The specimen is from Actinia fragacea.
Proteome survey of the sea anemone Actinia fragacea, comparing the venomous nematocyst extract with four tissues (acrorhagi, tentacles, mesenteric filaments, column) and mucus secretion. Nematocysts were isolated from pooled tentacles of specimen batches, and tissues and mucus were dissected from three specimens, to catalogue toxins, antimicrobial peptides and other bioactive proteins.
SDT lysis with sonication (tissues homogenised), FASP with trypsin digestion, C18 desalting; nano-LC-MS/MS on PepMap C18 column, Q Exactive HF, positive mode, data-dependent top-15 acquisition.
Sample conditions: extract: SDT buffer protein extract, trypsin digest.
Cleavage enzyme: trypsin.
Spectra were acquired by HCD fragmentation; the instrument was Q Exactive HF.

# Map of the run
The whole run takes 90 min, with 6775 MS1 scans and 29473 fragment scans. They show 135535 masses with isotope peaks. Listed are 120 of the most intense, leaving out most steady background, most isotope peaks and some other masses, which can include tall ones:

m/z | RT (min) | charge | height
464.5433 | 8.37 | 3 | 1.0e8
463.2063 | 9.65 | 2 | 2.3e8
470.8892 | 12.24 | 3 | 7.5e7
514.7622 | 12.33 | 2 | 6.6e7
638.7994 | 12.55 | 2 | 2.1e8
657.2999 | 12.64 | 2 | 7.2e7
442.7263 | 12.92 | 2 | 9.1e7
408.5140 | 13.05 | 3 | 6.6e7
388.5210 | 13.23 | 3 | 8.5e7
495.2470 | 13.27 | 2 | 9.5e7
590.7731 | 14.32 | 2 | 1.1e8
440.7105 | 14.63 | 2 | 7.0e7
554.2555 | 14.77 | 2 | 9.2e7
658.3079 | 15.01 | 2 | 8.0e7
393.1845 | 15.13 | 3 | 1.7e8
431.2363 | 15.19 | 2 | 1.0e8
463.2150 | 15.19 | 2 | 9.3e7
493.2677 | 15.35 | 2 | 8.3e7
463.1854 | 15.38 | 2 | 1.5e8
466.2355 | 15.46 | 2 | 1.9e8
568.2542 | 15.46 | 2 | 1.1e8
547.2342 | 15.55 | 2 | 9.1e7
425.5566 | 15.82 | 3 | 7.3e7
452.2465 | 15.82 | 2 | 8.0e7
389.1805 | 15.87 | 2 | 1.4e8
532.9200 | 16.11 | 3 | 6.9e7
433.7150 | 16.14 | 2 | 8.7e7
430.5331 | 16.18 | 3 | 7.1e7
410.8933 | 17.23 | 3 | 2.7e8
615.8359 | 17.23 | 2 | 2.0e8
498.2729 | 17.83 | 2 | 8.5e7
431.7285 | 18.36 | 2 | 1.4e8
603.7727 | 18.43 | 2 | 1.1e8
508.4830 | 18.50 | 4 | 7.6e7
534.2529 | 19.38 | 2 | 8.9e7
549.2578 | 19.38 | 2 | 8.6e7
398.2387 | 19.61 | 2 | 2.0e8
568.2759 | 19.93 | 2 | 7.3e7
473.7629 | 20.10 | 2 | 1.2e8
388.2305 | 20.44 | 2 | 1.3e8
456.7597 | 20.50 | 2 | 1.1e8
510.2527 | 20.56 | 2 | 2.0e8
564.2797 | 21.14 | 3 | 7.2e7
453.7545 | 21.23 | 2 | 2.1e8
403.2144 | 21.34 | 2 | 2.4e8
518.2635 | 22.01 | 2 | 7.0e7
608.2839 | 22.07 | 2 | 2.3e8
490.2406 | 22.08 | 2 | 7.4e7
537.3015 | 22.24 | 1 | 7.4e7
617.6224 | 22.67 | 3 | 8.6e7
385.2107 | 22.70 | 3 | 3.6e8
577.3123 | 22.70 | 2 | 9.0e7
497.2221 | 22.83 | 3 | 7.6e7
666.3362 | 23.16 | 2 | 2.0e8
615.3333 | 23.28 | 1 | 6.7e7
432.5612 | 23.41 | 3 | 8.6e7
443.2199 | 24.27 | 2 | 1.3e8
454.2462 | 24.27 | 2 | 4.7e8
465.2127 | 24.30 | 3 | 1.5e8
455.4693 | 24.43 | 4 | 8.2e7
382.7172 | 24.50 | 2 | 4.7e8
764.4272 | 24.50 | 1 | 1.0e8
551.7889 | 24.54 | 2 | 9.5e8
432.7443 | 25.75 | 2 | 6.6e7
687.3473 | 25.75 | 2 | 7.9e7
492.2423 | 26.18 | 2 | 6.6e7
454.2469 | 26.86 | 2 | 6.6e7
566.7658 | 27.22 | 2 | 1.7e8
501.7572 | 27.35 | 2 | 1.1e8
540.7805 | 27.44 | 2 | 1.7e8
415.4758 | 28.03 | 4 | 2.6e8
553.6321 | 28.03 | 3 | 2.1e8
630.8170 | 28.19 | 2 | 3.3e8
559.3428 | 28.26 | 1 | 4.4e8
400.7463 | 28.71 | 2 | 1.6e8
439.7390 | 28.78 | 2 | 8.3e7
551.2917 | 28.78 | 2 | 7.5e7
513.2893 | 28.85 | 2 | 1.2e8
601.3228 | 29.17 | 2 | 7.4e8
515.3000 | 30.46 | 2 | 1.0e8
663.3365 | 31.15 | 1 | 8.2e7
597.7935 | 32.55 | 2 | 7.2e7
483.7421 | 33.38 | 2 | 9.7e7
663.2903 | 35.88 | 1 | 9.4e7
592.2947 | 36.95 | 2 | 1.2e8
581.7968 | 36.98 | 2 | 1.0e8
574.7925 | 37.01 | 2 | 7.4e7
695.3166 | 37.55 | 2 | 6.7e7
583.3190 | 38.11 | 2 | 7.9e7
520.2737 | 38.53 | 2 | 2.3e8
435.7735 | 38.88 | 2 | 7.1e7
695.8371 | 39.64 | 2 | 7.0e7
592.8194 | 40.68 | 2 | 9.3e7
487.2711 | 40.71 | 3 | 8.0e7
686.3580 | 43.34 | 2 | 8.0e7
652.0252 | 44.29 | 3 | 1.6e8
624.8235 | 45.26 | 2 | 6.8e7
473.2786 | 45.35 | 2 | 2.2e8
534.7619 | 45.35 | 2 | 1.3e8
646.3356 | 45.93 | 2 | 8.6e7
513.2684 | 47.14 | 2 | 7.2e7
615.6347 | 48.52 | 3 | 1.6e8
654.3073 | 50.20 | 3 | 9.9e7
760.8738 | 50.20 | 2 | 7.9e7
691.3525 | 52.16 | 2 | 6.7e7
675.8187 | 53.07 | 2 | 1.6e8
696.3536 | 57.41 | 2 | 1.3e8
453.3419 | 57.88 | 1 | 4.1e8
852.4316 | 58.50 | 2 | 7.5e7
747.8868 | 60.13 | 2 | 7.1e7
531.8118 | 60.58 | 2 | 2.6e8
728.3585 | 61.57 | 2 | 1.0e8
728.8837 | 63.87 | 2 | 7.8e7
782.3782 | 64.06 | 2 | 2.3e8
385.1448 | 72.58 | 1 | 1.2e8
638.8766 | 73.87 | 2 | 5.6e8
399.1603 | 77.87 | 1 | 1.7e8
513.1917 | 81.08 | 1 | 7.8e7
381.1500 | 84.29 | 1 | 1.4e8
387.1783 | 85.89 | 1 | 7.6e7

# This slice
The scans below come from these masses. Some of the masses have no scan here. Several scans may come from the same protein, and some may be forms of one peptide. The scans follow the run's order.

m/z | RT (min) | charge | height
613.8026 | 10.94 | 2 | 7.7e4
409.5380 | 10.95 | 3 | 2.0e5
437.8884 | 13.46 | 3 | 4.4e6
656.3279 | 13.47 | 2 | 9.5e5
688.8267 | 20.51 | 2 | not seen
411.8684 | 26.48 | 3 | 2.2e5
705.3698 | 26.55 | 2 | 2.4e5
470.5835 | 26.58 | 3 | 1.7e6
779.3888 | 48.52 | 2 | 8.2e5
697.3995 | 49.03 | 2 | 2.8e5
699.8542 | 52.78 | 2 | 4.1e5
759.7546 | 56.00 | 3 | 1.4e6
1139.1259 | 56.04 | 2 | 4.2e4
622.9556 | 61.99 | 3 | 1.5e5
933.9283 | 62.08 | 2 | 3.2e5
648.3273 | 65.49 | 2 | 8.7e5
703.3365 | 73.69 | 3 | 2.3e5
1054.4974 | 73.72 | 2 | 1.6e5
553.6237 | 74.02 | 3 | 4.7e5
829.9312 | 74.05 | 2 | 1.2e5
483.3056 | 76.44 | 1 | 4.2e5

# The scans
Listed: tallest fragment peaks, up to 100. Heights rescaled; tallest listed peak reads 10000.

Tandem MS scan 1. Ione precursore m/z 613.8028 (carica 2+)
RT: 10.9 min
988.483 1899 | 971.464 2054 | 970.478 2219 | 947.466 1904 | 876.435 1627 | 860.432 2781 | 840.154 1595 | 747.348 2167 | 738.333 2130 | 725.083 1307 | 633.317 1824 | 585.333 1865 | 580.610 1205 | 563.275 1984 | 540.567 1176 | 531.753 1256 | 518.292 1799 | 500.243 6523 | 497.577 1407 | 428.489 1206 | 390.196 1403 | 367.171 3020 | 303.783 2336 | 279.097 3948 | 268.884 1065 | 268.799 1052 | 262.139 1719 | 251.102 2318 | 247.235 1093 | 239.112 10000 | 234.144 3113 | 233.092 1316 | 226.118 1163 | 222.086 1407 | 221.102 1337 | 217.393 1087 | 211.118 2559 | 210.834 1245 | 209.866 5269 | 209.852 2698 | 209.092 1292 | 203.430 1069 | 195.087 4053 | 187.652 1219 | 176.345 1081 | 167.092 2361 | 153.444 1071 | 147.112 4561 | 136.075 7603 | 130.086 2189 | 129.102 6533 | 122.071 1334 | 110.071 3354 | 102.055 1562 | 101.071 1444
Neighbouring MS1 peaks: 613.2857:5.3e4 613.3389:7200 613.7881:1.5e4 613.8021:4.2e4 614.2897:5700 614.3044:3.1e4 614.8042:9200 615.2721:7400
Possible identities:
* THQLEEVQDK (prob. 99%)
From: Myosin-10-like (LOC116307794, A0A6P8J216, Actinia tenebrosa)
Matched peaks:
b2 239.112
y1-H2O 129.102
y1 147.112
immonium H 110.071
b3 367.171
y7 860.432
a2 211.118
y8-H2O 970.478
y1-NH3 130.086
y6 747.348
b6 738.333
y8-NH3 971.464
y9++ 563.275
y8 988.483
y2 262.139
immonium E 102.055
immonium Q 101.071
y3 390.196
b2-H2O 221.102

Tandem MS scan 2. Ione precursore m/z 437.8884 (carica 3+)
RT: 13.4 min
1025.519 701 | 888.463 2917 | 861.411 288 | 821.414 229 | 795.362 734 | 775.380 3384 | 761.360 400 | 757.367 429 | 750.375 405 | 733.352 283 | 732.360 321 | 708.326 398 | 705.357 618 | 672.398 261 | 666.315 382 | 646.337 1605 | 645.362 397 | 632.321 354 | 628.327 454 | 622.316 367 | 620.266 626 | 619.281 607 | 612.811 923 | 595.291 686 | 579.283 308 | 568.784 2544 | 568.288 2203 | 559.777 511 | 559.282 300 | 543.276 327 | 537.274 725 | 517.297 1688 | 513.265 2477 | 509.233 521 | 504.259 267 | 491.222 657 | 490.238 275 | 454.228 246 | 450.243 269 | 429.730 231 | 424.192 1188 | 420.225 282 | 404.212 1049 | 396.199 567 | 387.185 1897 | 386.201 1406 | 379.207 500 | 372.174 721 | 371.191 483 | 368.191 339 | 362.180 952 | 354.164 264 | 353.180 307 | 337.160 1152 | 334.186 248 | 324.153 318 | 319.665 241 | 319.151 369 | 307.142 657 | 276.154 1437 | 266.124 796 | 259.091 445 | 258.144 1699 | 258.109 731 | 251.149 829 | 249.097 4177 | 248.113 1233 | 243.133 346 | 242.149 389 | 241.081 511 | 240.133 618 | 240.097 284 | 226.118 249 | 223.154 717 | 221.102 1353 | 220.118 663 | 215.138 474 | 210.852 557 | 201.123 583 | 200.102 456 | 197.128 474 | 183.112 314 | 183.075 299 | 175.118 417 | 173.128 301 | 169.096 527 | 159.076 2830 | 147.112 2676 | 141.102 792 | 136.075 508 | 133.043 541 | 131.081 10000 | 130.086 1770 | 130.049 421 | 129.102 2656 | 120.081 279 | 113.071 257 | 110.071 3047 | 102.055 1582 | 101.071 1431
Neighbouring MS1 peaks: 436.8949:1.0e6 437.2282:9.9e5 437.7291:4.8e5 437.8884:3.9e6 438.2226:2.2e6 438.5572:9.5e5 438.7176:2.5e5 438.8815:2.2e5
Possible identities:
* SAQHIEEIQEK (prob. 99%)
From: Myosin-10-like (LOC116307794, A0A6P8J216, Actinia tenebrosa)
Matched peaks:
a2 131.081
y6 775.380
immonium H 110.071
y7 888.463
b2 159.076
y1 147.112
y1-H2O 129.102
y9-NH3++ 568.784
y8++ 513.265
y9-H2O++ 568.288
y3-NH3 387.185
y1-NH3 130.086
y2-H2O 258.144
y4 517.297
y5 646.337
immonium E 102.055
y2 276.154
immonium Q 101.071
y3-H2O 386.201
b4 424.192
int AQH 337.160
y3 404.212
y10++ 612.811
int HI 251.149
int QH 266.124
b7 795.362
int QE 258.109
b5 537.274
int IEE 372.174
int HI-CO 223.154
y8 1025.519
a4 396.199
int HIEE 509.233
int EE-H2O 241.081
int QHI 379.207
int EIQ 371.191
int IE-CO 215.138
int AQ 200.102
y5-H2O 628.327
int EE 259.091
y6-H2O 757.367
int IQ 242.149
b6 666.315
int IE 243.133
int EIQ-H2O 353.180
int QE-H2O 240.097
int AQHI 450.243
y8-H2O++ 504.259
int IEE-H2O 354.164

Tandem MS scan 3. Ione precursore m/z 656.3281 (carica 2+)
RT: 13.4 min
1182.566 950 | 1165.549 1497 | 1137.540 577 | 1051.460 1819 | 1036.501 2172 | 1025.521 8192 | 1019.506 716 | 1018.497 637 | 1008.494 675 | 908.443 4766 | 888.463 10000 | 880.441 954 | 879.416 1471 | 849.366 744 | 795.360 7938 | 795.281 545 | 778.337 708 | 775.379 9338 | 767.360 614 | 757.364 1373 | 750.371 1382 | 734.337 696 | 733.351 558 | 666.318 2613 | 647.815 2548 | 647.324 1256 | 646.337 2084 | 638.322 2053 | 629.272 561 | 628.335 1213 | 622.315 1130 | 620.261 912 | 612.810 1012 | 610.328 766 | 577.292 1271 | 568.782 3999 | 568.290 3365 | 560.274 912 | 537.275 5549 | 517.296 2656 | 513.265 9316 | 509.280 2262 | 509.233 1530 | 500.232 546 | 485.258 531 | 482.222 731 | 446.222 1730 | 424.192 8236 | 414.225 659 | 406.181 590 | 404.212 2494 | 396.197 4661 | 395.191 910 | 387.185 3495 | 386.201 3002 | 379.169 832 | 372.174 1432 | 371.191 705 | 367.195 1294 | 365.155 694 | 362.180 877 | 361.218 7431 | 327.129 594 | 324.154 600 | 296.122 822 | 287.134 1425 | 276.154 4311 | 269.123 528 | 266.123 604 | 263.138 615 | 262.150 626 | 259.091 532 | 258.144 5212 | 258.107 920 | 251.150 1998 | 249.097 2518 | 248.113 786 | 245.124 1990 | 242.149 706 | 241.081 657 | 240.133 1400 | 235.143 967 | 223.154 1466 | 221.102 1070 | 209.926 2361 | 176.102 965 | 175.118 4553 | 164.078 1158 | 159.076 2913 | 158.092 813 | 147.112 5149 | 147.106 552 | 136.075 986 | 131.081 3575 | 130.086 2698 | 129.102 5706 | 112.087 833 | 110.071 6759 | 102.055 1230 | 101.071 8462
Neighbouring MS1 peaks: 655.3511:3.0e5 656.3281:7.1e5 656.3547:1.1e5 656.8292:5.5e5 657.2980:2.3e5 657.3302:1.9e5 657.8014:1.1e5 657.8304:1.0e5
Same neutral mass as scan 2, in a different charge state and at about the same time. The peaks in common include scan 2's y3, y4, y5, y6, y7, y8, y8++ and y10++.
Possible identities:
* SAQHIEEIQEK (prob. 99%)
From: Myosin-10-like (LOC116307794, A0A6P8J216, Actinia tenebrosa)
Matched peaks:
y7 888.463
y6 775.379
y8++ 513.265
immonium Q 101.071
b4 424.192
y8 1025.521
b7 795.360
immonium H 110.071
y1-H2O 129.102
b5 537.275
y2-H2O 258.144
y1 147.112
b8 908.443
a4 396.197
y2 276.154
y9-NH3++ 568.782
a2 131.081
y3-NH3 387.185
y9-H2O++ 568.290
y3-H2O 386.201
b2 159.076
y1-NH3 130.086
y4 517.296
b6 666.318
precursor-NH3++ 647.815
y3 404.212
a5 509.280
b9 1036.501
y5 646.337
a6 638.322
int HI 251.150
int HIEE 509.233
b10 1165.549
int HI-CO 223.154
int IEE 372.174
b3 287.134
y6-H2O 757.364
y9++ 577.292
precursor-H2O++ 647.324
immonium E 102.055
y10++ 612.810
int QE 258.107
b9-H2O iso1 1019.506
b7-NH3 778.337
int IQ 242.149
int EIQ 371.191
y8-NH3 1008.494
int EE-H2O 241.081
b9-H2O 1018.497
a7 767.360
int QH 266.123
b4-H2O 406.181
int EEIQ 500.232
int EE 259.091
int IEEI 485.258
b3-H2O 269.123

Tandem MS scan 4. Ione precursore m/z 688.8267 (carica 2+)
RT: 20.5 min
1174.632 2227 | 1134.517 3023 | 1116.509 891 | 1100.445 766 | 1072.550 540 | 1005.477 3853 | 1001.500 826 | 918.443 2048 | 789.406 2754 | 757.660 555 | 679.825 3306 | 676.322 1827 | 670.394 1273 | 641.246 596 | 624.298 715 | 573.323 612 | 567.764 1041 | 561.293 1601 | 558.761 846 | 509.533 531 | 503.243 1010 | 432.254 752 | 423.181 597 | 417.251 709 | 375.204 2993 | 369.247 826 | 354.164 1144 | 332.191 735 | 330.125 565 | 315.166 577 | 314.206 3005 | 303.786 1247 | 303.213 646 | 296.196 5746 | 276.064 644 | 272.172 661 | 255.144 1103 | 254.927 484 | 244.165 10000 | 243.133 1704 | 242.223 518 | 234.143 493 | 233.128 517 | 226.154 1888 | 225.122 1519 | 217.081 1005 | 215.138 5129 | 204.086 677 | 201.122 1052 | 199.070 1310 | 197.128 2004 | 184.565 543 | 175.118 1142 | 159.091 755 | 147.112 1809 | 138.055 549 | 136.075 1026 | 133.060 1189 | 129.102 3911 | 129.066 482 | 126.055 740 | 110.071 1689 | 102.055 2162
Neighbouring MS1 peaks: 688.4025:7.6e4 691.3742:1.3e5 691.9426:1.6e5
Possible identities:
* ELESELDEERK (prob. 99%)
From: Myosin-10-like (LOC116307794, A0A6P8J216, Actinia tenebrosa)
Matched peaks:
a2 215.138
y1-H2O 129.102
y8 1005.477
precursor-H2O++ 679.825
y9 1134.517
y6 789.406
a1 102.055
y7 918.443
y5 676.322
y1 147.112
b2 243.133
y4 561.293
b2-H2O 225.122
b3-H2O 354.164
y9++ 567.764
y8++ 503.243
y9-H2O 1116.509
y9-H2O++ 558.761
y3 432.254
y10++ 624.298
y2 303.213

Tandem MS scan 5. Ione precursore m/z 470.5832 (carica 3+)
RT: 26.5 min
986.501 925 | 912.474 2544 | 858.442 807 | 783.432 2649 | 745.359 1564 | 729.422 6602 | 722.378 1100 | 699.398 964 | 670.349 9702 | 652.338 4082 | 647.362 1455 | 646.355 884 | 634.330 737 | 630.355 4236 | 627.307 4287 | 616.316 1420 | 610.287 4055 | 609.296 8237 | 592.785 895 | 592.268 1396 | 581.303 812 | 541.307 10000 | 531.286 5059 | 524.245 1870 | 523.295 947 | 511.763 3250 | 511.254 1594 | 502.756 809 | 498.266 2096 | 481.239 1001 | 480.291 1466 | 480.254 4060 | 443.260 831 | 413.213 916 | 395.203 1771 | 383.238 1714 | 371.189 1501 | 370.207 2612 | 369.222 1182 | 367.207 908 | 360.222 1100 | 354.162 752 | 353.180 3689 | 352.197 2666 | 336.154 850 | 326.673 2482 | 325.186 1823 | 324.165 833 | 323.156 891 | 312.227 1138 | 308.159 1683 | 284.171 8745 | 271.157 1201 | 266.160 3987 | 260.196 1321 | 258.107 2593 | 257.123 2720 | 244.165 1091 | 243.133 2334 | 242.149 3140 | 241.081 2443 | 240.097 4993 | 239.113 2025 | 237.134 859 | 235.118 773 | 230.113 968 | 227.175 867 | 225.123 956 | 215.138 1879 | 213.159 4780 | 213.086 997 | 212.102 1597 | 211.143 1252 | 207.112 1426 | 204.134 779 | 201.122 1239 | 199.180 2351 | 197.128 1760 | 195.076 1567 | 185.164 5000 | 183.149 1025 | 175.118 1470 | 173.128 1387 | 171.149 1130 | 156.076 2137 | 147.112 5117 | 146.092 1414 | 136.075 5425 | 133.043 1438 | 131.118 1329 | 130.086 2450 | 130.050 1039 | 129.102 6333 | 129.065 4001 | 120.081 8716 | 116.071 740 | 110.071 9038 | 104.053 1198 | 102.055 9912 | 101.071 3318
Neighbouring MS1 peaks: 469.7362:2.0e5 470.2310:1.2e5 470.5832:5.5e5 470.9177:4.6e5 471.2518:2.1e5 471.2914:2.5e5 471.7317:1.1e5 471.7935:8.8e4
Possible identities:
* QQIQELEASVHK (prob. 99%)
From: Myosin-10-like (LOC116307794, A0A6P8J216, Actinia tenebrosa)
Matched peaks:
y5 541.307
immonium E 102.055
y6 670.349
immonium H 110.071
y2 284.171
b5-H2O 609.296
y1-H2O 129.102
y1 147.112
b2-NH3 240.097
b5 627.307
y6-H2O 652.338
b4-H2O 480.254
y2-H2O 266.160
b3-NH3 353.180
a1 101.071
y9-H2O++ 511.763
int QI 242.149
b2 257.123
b3-H2O 352.197
y7 783.432
b3 370.207
int QE 258.107
y8 912.474
y6-H2O++ 326.673
y1-NH3 130.086
int EL 243.133
b4 498.266
b2-H2O 239.113
int EL-CO 215.138
int ASVH 395.203
y3 383.238
int IQE 371.189
y5++ 271.157
b6-H2O 722.378
b4-NH3 481.239
int QE-CO 230.113
int EL-H2O 225.123
y5-H2O 523.295
int VH 237.134
int SVH 324.165

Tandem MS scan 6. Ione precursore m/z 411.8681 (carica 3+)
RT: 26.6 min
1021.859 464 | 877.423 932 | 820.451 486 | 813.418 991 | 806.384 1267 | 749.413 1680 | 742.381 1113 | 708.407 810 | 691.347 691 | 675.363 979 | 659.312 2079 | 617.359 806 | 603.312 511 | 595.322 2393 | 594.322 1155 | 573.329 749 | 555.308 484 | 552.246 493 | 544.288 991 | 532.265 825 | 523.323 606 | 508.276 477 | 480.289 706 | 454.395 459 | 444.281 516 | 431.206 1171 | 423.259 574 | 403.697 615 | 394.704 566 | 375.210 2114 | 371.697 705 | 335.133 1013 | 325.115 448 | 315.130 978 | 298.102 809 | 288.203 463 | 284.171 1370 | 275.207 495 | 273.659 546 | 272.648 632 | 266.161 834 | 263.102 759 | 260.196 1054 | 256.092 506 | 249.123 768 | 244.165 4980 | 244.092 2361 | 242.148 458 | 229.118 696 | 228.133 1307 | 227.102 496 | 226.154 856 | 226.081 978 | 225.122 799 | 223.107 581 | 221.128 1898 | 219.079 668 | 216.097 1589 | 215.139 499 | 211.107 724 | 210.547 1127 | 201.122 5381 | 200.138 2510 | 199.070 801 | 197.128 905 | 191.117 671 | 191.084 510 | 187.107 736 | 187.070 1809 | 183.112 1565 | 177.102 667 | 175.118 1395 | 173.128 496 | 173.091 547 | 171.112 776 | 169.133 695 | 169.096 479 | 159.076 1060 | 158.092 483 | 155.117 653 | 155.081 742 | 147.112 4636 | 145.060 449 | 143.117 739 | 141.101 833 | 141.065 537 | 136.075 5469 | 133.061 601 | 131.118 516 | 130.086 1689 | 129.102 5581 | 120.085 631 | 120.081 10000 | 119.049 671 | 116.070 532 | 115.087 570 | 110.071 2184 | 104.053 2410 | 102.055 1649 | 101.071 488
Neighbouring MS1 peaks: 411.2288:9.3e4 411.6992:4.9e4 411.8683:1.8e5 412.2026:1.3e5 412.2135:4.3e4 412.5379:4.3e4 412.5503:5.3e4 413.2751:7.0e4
Possible identities:
* INEAFDLM[+15.9949]HK (prob. 99%)
From: S-(hydroxymethyl)glutathione dehydrogenase (LOC116288230, A0A6P8HDZ0, Actinia tenebrosa)
Matched peaks:
immonium F 120.081
y1-H2O 129.102
y1 147.112
a2 200.138
immonium M 104.053
y5-CH4SO 595.322
immonium H 110.071
y5 659.312
y1-NH3 130.086
immonium E 102.055
y2 284.171
b2 228.133
y6 806.384
y3 431.206
y6-CH4SO 742.381
y4 544.288
y7-CH4SO 813.418
int NEA 315.130
y7 877.423
y2-H2O 266.161
b2-NH3 211.107
y4-CH4SO 480.289
y6-CH4SO++ 371.697
y4++ 272.648
y6++ 403.697
y9-NH3++ 552.246

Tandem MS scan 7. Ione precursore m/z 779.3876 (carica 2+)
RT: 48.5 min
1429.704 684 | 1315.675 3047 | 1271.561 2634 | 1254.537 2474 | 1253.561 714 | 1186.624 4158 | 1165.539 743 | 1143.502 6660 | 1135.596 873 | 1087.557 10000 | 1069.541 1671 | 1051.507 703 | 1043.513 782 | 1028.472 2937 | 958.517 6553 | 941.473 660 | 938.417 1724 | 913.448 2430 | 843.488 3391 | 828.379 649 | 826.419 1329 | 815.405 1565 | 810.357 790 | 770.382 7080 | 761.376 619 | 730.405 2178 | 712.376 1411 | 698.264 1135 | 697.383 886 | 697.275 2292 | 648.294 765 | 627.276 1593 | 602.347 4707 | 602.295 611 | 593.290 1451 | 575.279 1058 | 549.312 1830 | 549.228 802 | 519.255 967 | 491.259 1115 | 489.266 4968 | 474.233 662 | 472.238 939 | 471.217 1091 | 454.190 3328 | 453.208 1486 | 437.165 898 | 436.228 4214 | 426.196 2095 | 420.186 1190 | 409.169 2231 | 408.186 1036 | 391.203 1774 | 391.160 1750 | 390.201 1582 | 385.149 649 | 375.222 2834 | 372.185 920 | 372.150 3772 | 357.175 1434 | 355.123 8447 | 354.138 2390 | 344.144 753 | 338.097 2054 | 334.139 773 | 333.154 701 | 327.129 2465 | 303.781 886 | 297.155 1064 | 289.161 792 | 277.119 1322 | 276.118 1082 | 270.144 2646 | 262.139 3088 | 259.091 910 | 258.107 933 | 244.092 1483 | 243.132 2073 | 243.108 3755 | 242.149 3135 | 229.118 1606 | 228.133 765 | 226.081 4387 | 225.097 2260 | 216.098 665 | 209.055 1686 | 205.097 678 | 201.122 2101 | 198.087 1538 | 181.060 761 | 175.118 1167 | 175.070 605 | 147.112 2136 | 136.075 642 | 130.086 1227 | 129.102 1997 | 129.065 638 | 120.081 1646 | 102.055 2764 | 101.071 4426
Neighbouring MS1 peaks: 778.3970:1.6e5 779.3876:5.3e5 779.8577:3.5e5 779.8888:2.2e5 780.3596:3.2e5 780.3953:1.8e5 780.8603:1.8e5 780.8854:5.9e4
Possible identities:
* QNEVEDLQLNLDK (prob. 99%)
From: Myosin-10-like (LOC116307794, A0A6P8J216, Actinia tenebrosa)
Matched peaks:
y9 1087.557
b3-NH3 355.123
precursor-H2O++ 770.382
y8 958.517
y4 489.266
y5 602.347
a1 101.071
b2-NH3 226.081
y10 1186.624
b3 372.150
b2 243.108
y7 843.488
b4-NH3 454.190
int LQ 242.149
y2 262.139
y11 1315.675
y3 375.222
immonium E 102.055
b3-H2O 354.138
b6-H2O 697.275
b2-H2O 225.097
y6 730.405
y1 147.112
int EV-CO 201.122
y1-H2O 129.102
b8-H2O 938.417
y9-H2O 1069.541
int EV 229.118
b4-H2O 453.208
int NE 244.092
int DLQ 357.175
y1-NH3 130.086
b6-NH3 698.264
b4 471.217
y4-NH3 472.238
b7-H2O 810.357
int LN 228.133
int VED 344.144
b10-H2O 1165.539
b9-H2O 1051.507
y12 1429.704
int NE-CO 216.098

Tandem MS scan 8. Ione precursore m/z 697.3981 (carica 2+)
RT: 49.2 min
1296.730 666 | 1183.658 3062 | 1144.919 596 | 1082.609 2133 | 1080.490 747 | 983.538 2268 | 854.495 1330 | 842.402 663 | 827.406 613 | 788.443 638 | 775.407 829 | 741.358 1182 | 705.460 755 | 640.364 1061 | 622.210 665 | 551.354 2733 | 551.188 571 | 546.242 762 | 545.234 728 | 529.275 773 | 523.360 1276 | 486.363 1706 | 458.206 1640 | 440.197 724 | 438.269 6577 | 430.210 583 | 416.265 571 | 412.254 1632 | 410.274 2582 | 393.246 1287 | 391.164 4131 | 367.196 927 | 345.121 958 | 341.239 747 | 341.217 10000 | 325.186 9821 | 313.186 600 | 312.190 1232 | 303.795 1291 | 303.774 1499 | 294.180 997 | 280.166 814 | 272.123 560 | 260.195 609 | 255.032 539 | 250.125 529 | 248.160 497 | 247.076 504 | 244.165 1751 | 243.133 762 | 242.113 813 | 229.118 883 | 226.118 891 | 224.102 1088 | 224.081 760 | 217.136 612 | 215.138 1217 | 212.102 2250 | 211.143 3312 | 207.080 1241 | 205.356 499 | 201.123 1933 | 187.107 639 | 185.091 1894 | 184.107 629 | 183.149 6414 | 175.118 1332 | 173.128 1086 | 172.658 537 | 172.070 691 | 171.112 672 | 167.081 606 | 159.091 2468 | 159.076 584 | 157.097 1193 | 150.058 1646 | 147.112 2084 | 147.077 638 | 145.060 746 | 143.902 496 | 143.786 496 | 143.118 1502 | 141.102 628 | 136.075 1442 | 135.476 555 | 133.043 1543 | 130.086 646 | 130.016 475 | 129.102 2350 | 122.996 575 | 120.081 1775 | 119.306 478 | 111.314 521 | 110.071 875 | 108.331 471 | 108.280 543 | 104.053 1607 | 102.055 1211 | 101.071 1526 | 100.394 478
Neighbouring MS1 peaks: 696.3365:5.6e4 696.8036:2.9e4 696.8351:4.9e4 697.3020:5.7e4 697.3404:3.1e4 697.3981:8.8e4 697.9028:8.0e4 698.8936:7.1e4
Possible identities:
* PLTVETIEVAPPK (prob. 99%)
From: S-(hydroxymethyl)glutathione dehydrogenase (LOC116288230, A0A6P8HDZ0, Actinia tenebrosa)
Matched peaks:
y3 341.217
a2 183.149
b2 211.143
y11 1183.658
y1-H2O 129.102
y9 983.538
y10 1082.609
y1 147.112
y2 244.165
y4 412.254
y8 854.495
b4-H2O 393.246
b3 312.190
immonium E 102.055
y6 640.364
b3-H2O 294.180
y12 1296.730
y1-NH3 130.086

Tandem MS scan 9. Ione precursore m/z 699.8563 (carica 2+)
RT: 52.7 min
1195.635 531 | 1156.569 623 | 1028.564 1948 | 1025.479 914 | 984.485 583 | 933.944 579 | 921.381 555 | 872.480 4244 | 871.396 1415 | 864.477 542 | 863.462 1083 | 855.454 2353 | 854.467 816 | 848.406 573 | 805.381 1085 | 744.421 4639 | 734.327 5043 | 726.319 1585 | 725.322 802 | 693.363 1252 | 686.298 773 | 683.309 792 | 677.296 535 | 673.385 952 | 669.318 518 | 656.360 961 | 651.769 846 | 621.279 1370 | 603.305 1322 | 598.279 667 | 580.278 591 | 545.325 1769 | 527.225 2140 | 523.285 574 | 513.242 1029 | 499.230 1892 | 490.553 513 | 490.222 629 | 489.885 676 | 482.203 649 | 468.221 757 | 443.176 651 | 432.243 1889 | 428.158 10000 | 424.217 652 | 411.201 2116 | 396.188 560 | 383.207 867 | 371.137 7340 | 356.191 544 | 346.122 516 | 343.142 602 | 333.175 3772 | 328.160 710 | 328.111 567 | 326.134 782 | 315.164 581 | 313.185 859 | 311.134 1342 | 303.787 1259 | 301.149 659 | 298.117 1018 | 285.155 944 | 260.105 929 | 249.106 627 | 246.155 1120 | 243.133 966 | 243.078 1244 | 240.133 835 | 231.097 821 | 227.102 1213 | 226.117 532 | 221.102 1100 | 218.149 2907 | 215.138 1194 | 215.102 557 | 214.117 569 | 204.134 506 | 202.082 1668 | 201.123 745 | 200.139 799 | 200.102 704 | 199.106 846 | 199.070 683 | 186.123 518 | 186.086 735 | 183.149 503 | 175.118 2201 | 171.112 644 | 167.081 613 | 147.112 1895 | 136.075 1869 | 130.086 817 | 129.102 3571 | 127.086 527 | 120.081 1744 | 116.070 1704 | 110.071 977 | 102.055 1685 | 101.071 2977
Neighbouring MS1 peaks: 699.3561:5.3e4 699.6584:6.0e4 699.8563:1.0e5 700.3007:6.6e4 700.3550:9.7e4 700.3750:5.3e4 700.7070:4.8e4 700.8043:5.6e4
Possible identities:
* [-17.0265]-QMQGVQAQLVDAK (prob. 99%)
From: Myosin-10-like (LOC116307794, A0A6P8J216, Actinia tenebrosa)
Matched peaks:
b4 428.158
b3 371.137
y7 744.421
y8 872.480
y3 333.175
y1-H2O 129.102
immonium Q 101.071
y2 218.149
y8-NH3 855.454
b5 527.225
y10 1028.564
y1 147.112
a5 499.230
y4 432.243
y5 545.325
b7 726.319
b2 243.078
y6-NH3 656.360
y6 673.385
int QGV 285.155
int MQ 260.105
int AQL 313.185
y1-NH3 130.086
y8-H2O 854.467
y2-H2O 200.139
y2-NH3 201.123
int QG 186.086
int QAQ 328.160
int QA 200.102
a3 343.142
y3-H2O 315.164
int VD 215.102
int GVQA 356.191

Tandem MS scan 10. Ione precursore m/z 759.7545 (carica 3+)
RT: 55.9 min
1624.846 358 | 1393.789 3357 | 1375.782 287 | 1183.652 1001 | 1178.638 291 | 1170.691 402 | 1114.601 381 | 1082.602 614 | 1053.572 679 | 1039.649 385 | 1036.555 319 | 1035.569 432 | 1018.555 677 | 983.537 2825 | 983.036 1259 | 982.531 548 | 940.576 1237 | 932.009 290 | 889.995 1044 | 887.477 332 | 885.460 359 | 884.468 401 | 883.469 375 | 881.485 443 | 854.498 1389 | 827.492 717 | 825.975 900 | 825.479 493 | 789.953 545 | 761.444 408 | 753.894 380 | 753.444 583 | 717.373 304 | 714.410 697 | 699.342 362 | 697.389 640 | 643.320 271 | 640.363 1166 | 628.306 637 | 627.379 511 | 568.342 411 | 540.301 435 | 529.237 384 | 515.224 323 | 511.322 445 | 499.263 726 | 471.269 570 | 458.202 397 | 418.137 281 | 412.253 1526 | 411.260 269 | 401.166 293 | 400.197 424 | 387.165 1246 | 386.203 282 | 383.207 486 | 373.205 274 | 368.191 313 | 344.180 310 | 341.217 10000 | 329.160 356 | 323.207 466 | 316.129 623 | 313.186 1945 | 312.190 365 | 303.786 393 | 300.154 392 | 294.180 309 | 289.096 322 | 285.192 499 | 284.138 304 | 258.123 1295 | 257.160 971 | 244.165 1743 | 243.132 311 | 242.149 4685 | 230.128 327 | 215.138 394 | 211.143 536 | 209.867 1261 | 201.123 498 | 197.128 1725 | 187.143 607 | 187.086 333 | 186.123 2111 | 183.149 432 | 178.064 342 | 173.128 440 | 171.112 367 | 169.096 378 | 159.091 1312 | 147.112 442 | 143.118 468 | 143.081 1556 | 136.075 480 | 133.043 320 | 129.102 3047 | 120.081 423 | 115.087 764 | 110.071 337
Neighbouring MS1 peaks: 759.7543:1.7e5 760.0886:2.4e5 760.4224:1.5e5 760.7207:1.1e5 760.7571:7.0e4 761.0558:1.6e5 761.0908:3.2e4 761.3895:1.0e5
Against scan 8, this peptide measures about 883.46 Da heavier. Shared peaks include that scan's y2, y3, y4, y6, y8, y9, y10 and y11.
Possible identities:
* AAVAWEAGKPLTVETIEVAPPK (prob. 99%)
From: S-(hydroxymethyl)glutathione dehydrogenase (LOC116288230, A0A6P8HDZ0, Actinia tenebrosa)
Matched peaks:
y3 341.217
b3 242.149
y13 1393.789
y1-H2O 129.102
y9 983.537
int GK 186.123
b4 313.186
y2 244.165
int LT-H2O 197.128
b2 143.081
y4 412.253
y8 854.498
immonium W 159.091
int AW 258.123
y18++ 983.036
int AWE 387.165
y6 640.363
y17++ 889.995
y11 1183.652
int AGK 257.160
y16++ iso1 825.975
a2 115.087
b5 499.263
y19++ 1018.555
b6 628.306
int WE 316.129
y10 1082.602
int LT-CO 187.143
y7 753.444
a5 471.269
y15++ 789.953
int PL 211.143
a4 285.192
int TV 201.123
y16++ 825.479
y3-H2O 323.207
y5 511.322
y17-NH3++ 881.485
y1 147.112
int TV-CO 173.128
int PLTVE 540.301
int PL-CO 183.149
y14++ 761.444
int AWEA 458.202
int LT 215.138
int EVA 300.154
b15-H2O++ 753.894
int AP 169.096
y3++ 171.112
int PLT 312.190
b7 699.342
int AW-CO 230.128
int IE 243.132
int ETI 344.180
int PLT-H2O 294.180
y13-H2O 1375.782
int EAGK 386.203
int PLTV 411.260

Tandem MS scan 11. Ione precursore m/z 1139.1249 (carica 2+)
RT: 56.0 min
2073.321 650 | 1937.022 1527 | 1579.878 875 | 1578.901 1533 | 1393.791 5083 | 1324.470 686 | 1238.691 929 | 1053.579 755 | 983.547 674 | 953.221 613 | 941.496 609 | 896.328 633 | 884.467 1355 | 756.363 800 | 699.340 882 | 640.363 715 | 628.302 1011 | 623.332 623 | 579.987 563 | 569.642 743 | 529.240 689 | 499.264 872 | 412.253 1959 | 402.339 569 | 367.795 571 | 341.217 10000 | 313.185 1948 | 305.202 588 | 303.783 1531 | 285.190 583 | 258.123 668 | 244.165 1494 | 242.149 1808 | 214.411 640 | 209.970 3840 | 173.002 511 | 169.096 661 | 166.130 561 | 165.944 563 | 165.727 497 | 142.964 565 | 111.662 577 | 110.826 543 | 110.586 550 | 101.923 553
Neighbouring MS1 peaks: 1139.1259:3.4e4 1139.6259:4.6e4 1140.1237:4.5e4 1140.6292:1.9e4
Same neutral mass as scan 10, at another charge and at about the same time. Recurring here: that scan's b6, b7, y2, y3, y4, y6, y9 and y13.
Possible identities:
* AAVAWEAGKPLTVETIEVAPPK (prob. 99%)
From: S-(hydroxymethyl)glutathione dehydrogenase (LOC116288230, A0A6P8HDZ0, Actinia tenebrosa)
Matched peaks:
y3 341.217
y13 1393.791
y4 412.253
b4 313.185
b3 242.149
y15 1578.901
b19 1937.022
y2 244.165
b9 884.467
b6 628.302
b7 699.340
b5 499.264
b8 756.363
y6 640.363
y9 983.547
int AW 258.123
int AP 169.096
y6-NH3 623.332
a4 285.190

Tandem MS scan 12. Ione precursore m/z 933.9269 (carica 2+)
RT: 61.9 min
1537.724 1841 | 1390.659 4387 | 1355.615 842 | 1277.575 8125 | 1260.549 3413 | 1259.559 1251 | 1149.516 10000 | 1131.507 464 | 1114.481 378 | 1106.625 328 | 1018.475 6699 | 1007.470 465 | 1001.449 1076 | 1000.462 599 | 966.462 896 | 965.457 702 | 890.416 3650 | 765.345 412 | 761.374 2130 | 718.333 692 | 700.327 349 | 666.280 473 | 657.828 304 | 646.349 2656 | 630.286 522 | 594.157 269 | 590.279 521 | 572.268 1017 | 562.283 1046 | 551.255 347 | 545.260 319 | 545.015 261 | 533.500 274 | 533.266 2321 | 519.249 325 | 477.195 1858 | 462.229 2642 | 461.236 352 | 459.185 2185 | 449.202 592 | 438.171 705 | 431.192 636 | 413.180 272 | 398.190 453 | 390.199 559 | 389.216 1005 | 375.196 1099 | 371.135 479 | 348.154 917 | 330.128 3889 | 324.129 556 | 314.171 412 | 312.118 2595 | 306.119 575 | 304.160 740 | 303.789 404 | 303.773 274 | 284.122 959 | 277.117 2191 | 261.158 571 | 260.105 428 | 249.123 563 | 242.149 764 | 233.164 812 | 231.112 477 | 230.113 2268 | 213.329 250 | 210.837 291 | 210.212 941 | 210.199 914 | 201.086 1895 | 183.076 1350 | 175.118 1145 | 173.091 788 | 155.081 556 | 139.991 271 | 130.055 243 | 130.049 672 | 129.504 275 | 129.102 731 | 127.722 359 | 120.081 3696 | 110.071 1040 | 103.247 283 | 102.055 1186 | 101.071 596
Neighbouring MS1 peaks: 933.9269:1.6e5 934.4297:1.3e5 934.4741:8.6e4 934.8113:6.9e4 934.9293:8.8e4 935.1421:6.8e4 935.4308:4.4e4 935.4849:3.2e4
Possible identities:
* EAEFLQMQEDLASAER (prob. 99%)
From: Myosin-10-like (LOC116307794, A0A6P8J216, Actinia tenebrosa)
Matched peaks:
y10 1149.516
y11 1277.575
y9 1018.475
y12 1390.659
b3 330.128
immonium F 120.081
y8 890.416
y11-NH3 1260.549
y6 646.349
y4 462.229
b3-H2O 312.118
y5 533.266
int ASA 230.113
int EF 277.117
b4-H2O 459.185
y7 761.374
b2 201.086
b4 477.195
y13 1537.724
b2-H2O 183.076
y11-H2O 1259.559
a1 102.055
y1 175.118
y3 375.196
y9-NH3 1001.449
a5 562.283
b5-H2O 572.268
int FLQ 389.216
int AEF 348.154
int FL-CO 233.164
a2 173.091
int LQ 242.149
y2 304.160
b6 718.333
y9-H2O 1000.462
immonium Q 101.071
a4 449.202
int FL 261.158
int EF-CO 249.123
int EFL 390.199
y11-H2O++ 630.286
b5 590.279
y10-H2O 1131.507
int QM 260.105
int AEFL 461.236
b6-H2O 700.327

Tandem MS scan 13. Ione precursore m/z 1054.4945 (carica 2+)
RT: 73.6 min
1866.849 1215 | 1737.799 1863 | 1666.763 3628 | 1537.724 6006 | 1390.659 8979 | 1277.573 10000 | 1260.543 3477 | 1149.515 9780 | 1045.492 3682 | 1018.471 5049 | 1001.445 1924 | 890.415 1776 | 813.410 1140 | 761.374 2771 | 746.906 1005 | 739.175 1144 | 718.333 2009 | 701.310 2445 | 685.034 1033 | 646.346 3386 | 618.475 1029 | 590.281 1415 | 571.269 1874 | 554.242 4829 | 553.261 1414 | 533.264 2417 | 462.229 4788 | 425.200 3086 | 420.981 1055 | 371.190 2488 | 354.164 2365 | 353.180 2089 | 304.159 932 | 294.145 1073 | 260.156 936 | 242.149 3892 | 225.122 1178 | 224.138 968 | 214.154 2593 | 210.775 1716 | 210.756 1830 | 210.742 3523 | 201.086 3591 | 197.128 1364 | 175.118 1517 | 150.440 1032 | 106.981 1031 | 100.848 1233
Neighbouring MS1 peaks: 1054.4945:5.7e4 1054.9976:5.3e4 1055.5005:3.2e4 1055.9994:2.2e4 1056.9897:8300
Against scan 12, the neutral mass is about 241.14 Da heavier. Recurring here: that scan's y6, y7, y8, y9, y10, y11, y12 and y13. Moved by the same mass: scan 12's b3 to 571.269 (b5 here), b4 to 718.333 (b6 here).
Possible identities:
* QLEAEFLQMQEDLASAER (prob. 99%)
From: Myosin-10-like (LOC116307794, A0A6P8J216, Actinia tenebrosa)
Matched peaks:
y11 1277.573
y10 1149.515
y12 1390.659
y13 1537.724
y9 1018.471
b5-NH3 554.242
y4 462.229
b2 242.149
precursor-H2O++ 1045.492
y14 1666.763
int EA 201.086
y11-NH3 1260.543
y6 646.346
b4-NH3 425.200
y7 761.374
a2 214.154
b3 371.190
b6-NH3 701.310
y5 533.264
b3-NH3 354.164
b3-H2O 353.180
b6 718.333
y9-NH3 1001.445
b5 571.269
y15 1737.799
y8 890.415
y1 175.118
b5-H2O 553.261
y16 1866.849
b2-NH3 225.122
b7-H2O 813.410
b2-H2O 224.138
y2 304.159

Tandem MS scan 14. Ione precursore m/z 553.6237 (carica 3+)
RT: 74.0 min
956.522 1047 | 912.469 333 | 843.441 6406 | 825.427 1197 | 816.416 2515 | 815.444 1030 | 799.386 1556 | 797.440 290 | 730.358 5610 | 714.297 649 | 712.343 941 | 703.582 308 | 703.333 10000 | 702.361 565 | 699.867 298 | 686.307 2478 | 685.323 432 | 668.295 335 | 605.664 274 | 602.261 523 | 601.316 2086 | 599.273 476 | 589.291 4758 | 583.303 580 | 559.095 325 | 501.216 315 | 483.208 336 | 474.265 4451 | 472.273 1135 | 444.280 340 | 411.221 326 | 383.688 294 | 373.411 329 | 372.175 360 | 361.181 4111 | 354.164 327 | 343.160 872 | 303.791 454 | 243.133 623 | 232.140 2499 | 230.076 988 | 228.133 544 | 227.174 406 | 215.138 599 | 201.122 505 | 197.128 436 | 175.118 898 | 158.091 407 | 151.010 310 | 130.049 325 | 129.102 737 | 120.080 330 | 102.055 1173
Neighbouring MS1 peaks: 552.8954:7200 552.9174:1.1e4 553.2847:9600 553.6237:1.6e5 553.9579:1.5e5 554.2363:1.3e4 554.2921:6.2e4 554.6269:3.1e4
Possible identities:
* KTELEELLNDLEGR (prob. 99%)
From: Myosin-10-like (LOC116307794, A0A6P8J216, Actinia tenebrosa)
Matched peaks:
y6 703.333
b7 843.441
b6 730.358
y5 589.291
y4 474.265
y3 361.181
y7 816.416
y2 232.140
y6-NH3 686.307
b5 601.316
y7-NH3 799.386
b7-H2O 825.427
immonium E 102.055
b4 472.273
b8 956.522
a7 815.444
int ND 230.076
b6-H2O 712.343
y1 175.118
int LND 343.160
int EL 243.133
int EL-CO 215.138
b5-H2O 583.303
a6 702.361
int LN 228.133
y6-H2O 685.323
y1-NH3 158.091
int LL 227.174
int ELE 372.175
a4 444.280
y8-NH3 912.469
int ELE-H2O 354.164
int ELEE 501.216

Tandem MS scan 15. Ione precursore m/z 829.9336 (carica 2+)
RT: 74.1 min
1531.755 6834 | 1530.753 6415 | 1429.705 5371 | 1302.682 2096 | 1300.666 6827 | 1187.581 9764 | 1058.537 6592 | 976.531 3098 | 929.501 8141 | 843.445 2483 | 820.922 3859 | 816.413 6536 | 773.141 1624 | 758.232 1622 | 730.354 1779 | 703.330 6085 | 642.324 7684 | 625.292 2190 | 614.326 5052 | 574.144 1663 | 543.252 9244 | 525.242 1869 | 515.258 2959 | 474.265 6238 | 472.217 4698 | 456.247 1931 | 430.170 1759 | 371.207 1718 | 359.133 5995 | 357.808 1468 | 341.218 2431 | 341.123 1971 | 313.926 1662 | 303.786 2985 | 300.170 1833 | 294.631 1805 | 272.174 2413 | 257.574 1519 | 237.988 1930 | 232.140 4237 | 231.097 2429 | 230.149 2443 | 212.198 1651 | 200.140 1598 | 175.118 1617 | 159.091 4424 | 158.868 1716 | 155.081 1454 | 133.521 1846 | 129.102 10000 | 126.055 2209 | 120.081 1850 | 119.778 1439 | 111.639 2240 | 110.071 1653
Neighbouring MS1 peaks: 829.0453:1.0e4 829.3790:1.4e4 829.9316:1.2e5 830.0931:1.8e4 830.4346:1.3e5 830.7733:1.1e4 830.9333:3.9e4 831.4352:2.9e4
The same neutral mass as scan 14, in a different charge state and at about the same time. Recurring here: that scan's b6, b7, y1, y2, y4, y6 and y7.
Possible identities:
* KTELEELLNDLEGR (prob. 99%)
From: Myosin-10-like (LOC116307794, A0A6P8J216, Actinia tenebrosa)
Matched peaks:
y10 1187.581
y8 929.501
y11-NH3++ 642.324
y13 iso1 1531.755
y11 1300.666
y9 1058.537
y7 816.413
y13 1530.753
y4 474.265
y6 703.330
y12 1429.705
y2 232.140
precursor-H2O++ 820.922
b7 843.445
b2 230.149
int LLN 341.218
int TE 231.097
y8-H2O++ 456.247
b6 730.354
y1 175.118

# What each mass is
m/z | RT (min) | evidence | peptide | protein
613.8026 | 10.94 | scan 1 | THQLEEVQDK | Myosin-10-like (A0A6P8J216)
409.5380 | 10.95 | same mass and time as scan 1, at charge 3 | THQLEEVQDK | Myosin-10-like (A0A6P8J216)
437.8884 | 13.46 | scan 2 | SAQHIEEIQEK | Myosin-10-like (A0A6P8J216)
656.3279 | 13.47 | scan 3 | SAQHIEEIQEK | Myosin-10-like (A0A6P8J216)
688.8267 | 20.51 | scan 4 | ELESELDEERK | Myosin-10-like (A0A6P8J216)
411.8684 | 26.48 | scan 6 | INEAFDLM[+15.9949]HK | S-(hydroxymethyl)glutathione dehydrogenase (A0A6P8HDZ0)
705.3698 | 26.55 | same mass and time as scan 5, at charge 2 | QQIQELEASVHK | Myosin-10-like (A0A6P8J216)
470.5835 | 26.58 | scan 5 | QQIQELEASVHK | Myosin-10-like (A0A6P8J216)
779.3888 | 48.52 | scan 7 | QNEVEDLQLNLDK | Myosin-10-like (A0A6P8J216)
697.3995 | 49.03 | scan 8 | PLTVETIEVAPPK | S-(hydroxymethyl)glutathione dehydrogenase (A0A6P8HDZ0)
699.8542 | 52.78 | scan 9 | [-17.0265]-QMQGVQAQLVDAK | Myosin-10-like (A0A6P8J216)
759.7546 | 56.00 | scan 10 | AAVAWEAGKPLTVETIEVAPPK | S-(hydroxymethyl)glutathione dehydrogenase (A0A6P8HDZ0)
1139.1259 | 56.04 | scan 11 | AAVAWEAGKPLTVETIEVAPPK | S-(hydroxymethyl)glutathione dehydrogenase (A0A6P8HDZ0)
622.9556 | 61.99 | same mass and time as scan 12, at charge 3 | EAEFLQMQEDLASAER | Myosin-10-like (A0A6P8J216)
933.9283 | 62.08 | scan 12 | EAEFLQMQEDLASAER | Myosin-10-like (A0A6P8J216)
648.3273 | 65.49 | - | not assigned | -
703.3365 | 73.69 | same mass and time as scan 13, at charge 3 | QLEAEFLQMQEDLASAER | Myosin-10-like (A0A6P8J216)
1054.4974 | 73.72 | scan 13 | QLEAEFLQMQEDLASAER | Myosin-10-like (A0A6P8J216)
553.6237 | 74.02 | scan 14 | KTELEELLNDLEGR | Myosin-10-like (A0A6P8J216)
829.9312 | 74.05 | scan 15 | KTELEELLNDLEGR | Myosin-10-like (A0A6P8J216)
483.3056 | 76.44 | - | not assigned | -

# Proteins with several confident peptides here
- Scans 1, 2, 3, 4, 5, 7, 9, 12, 13, 14 and 15: 9 peptides of Myosin-10-like (LOC116307794, A0A6P8J216, Actinia tenebrosa). These scans cover residues 905-918, 1064-1075, 1189-1199, 1353-1365, 1414-1426, 1477-1486, 1588-1598 and 1672-1689 of its 1961 residues.
- Scans 6, 8, 10 and 11: 3 peptides of S-(hydroxymethyl)glutathione dehydrogenase (LOC116288230, A0A6P8HDZ0, Actinia tenebrosa). These scans cover residues 13-34 and 358-367 of its 377 residues.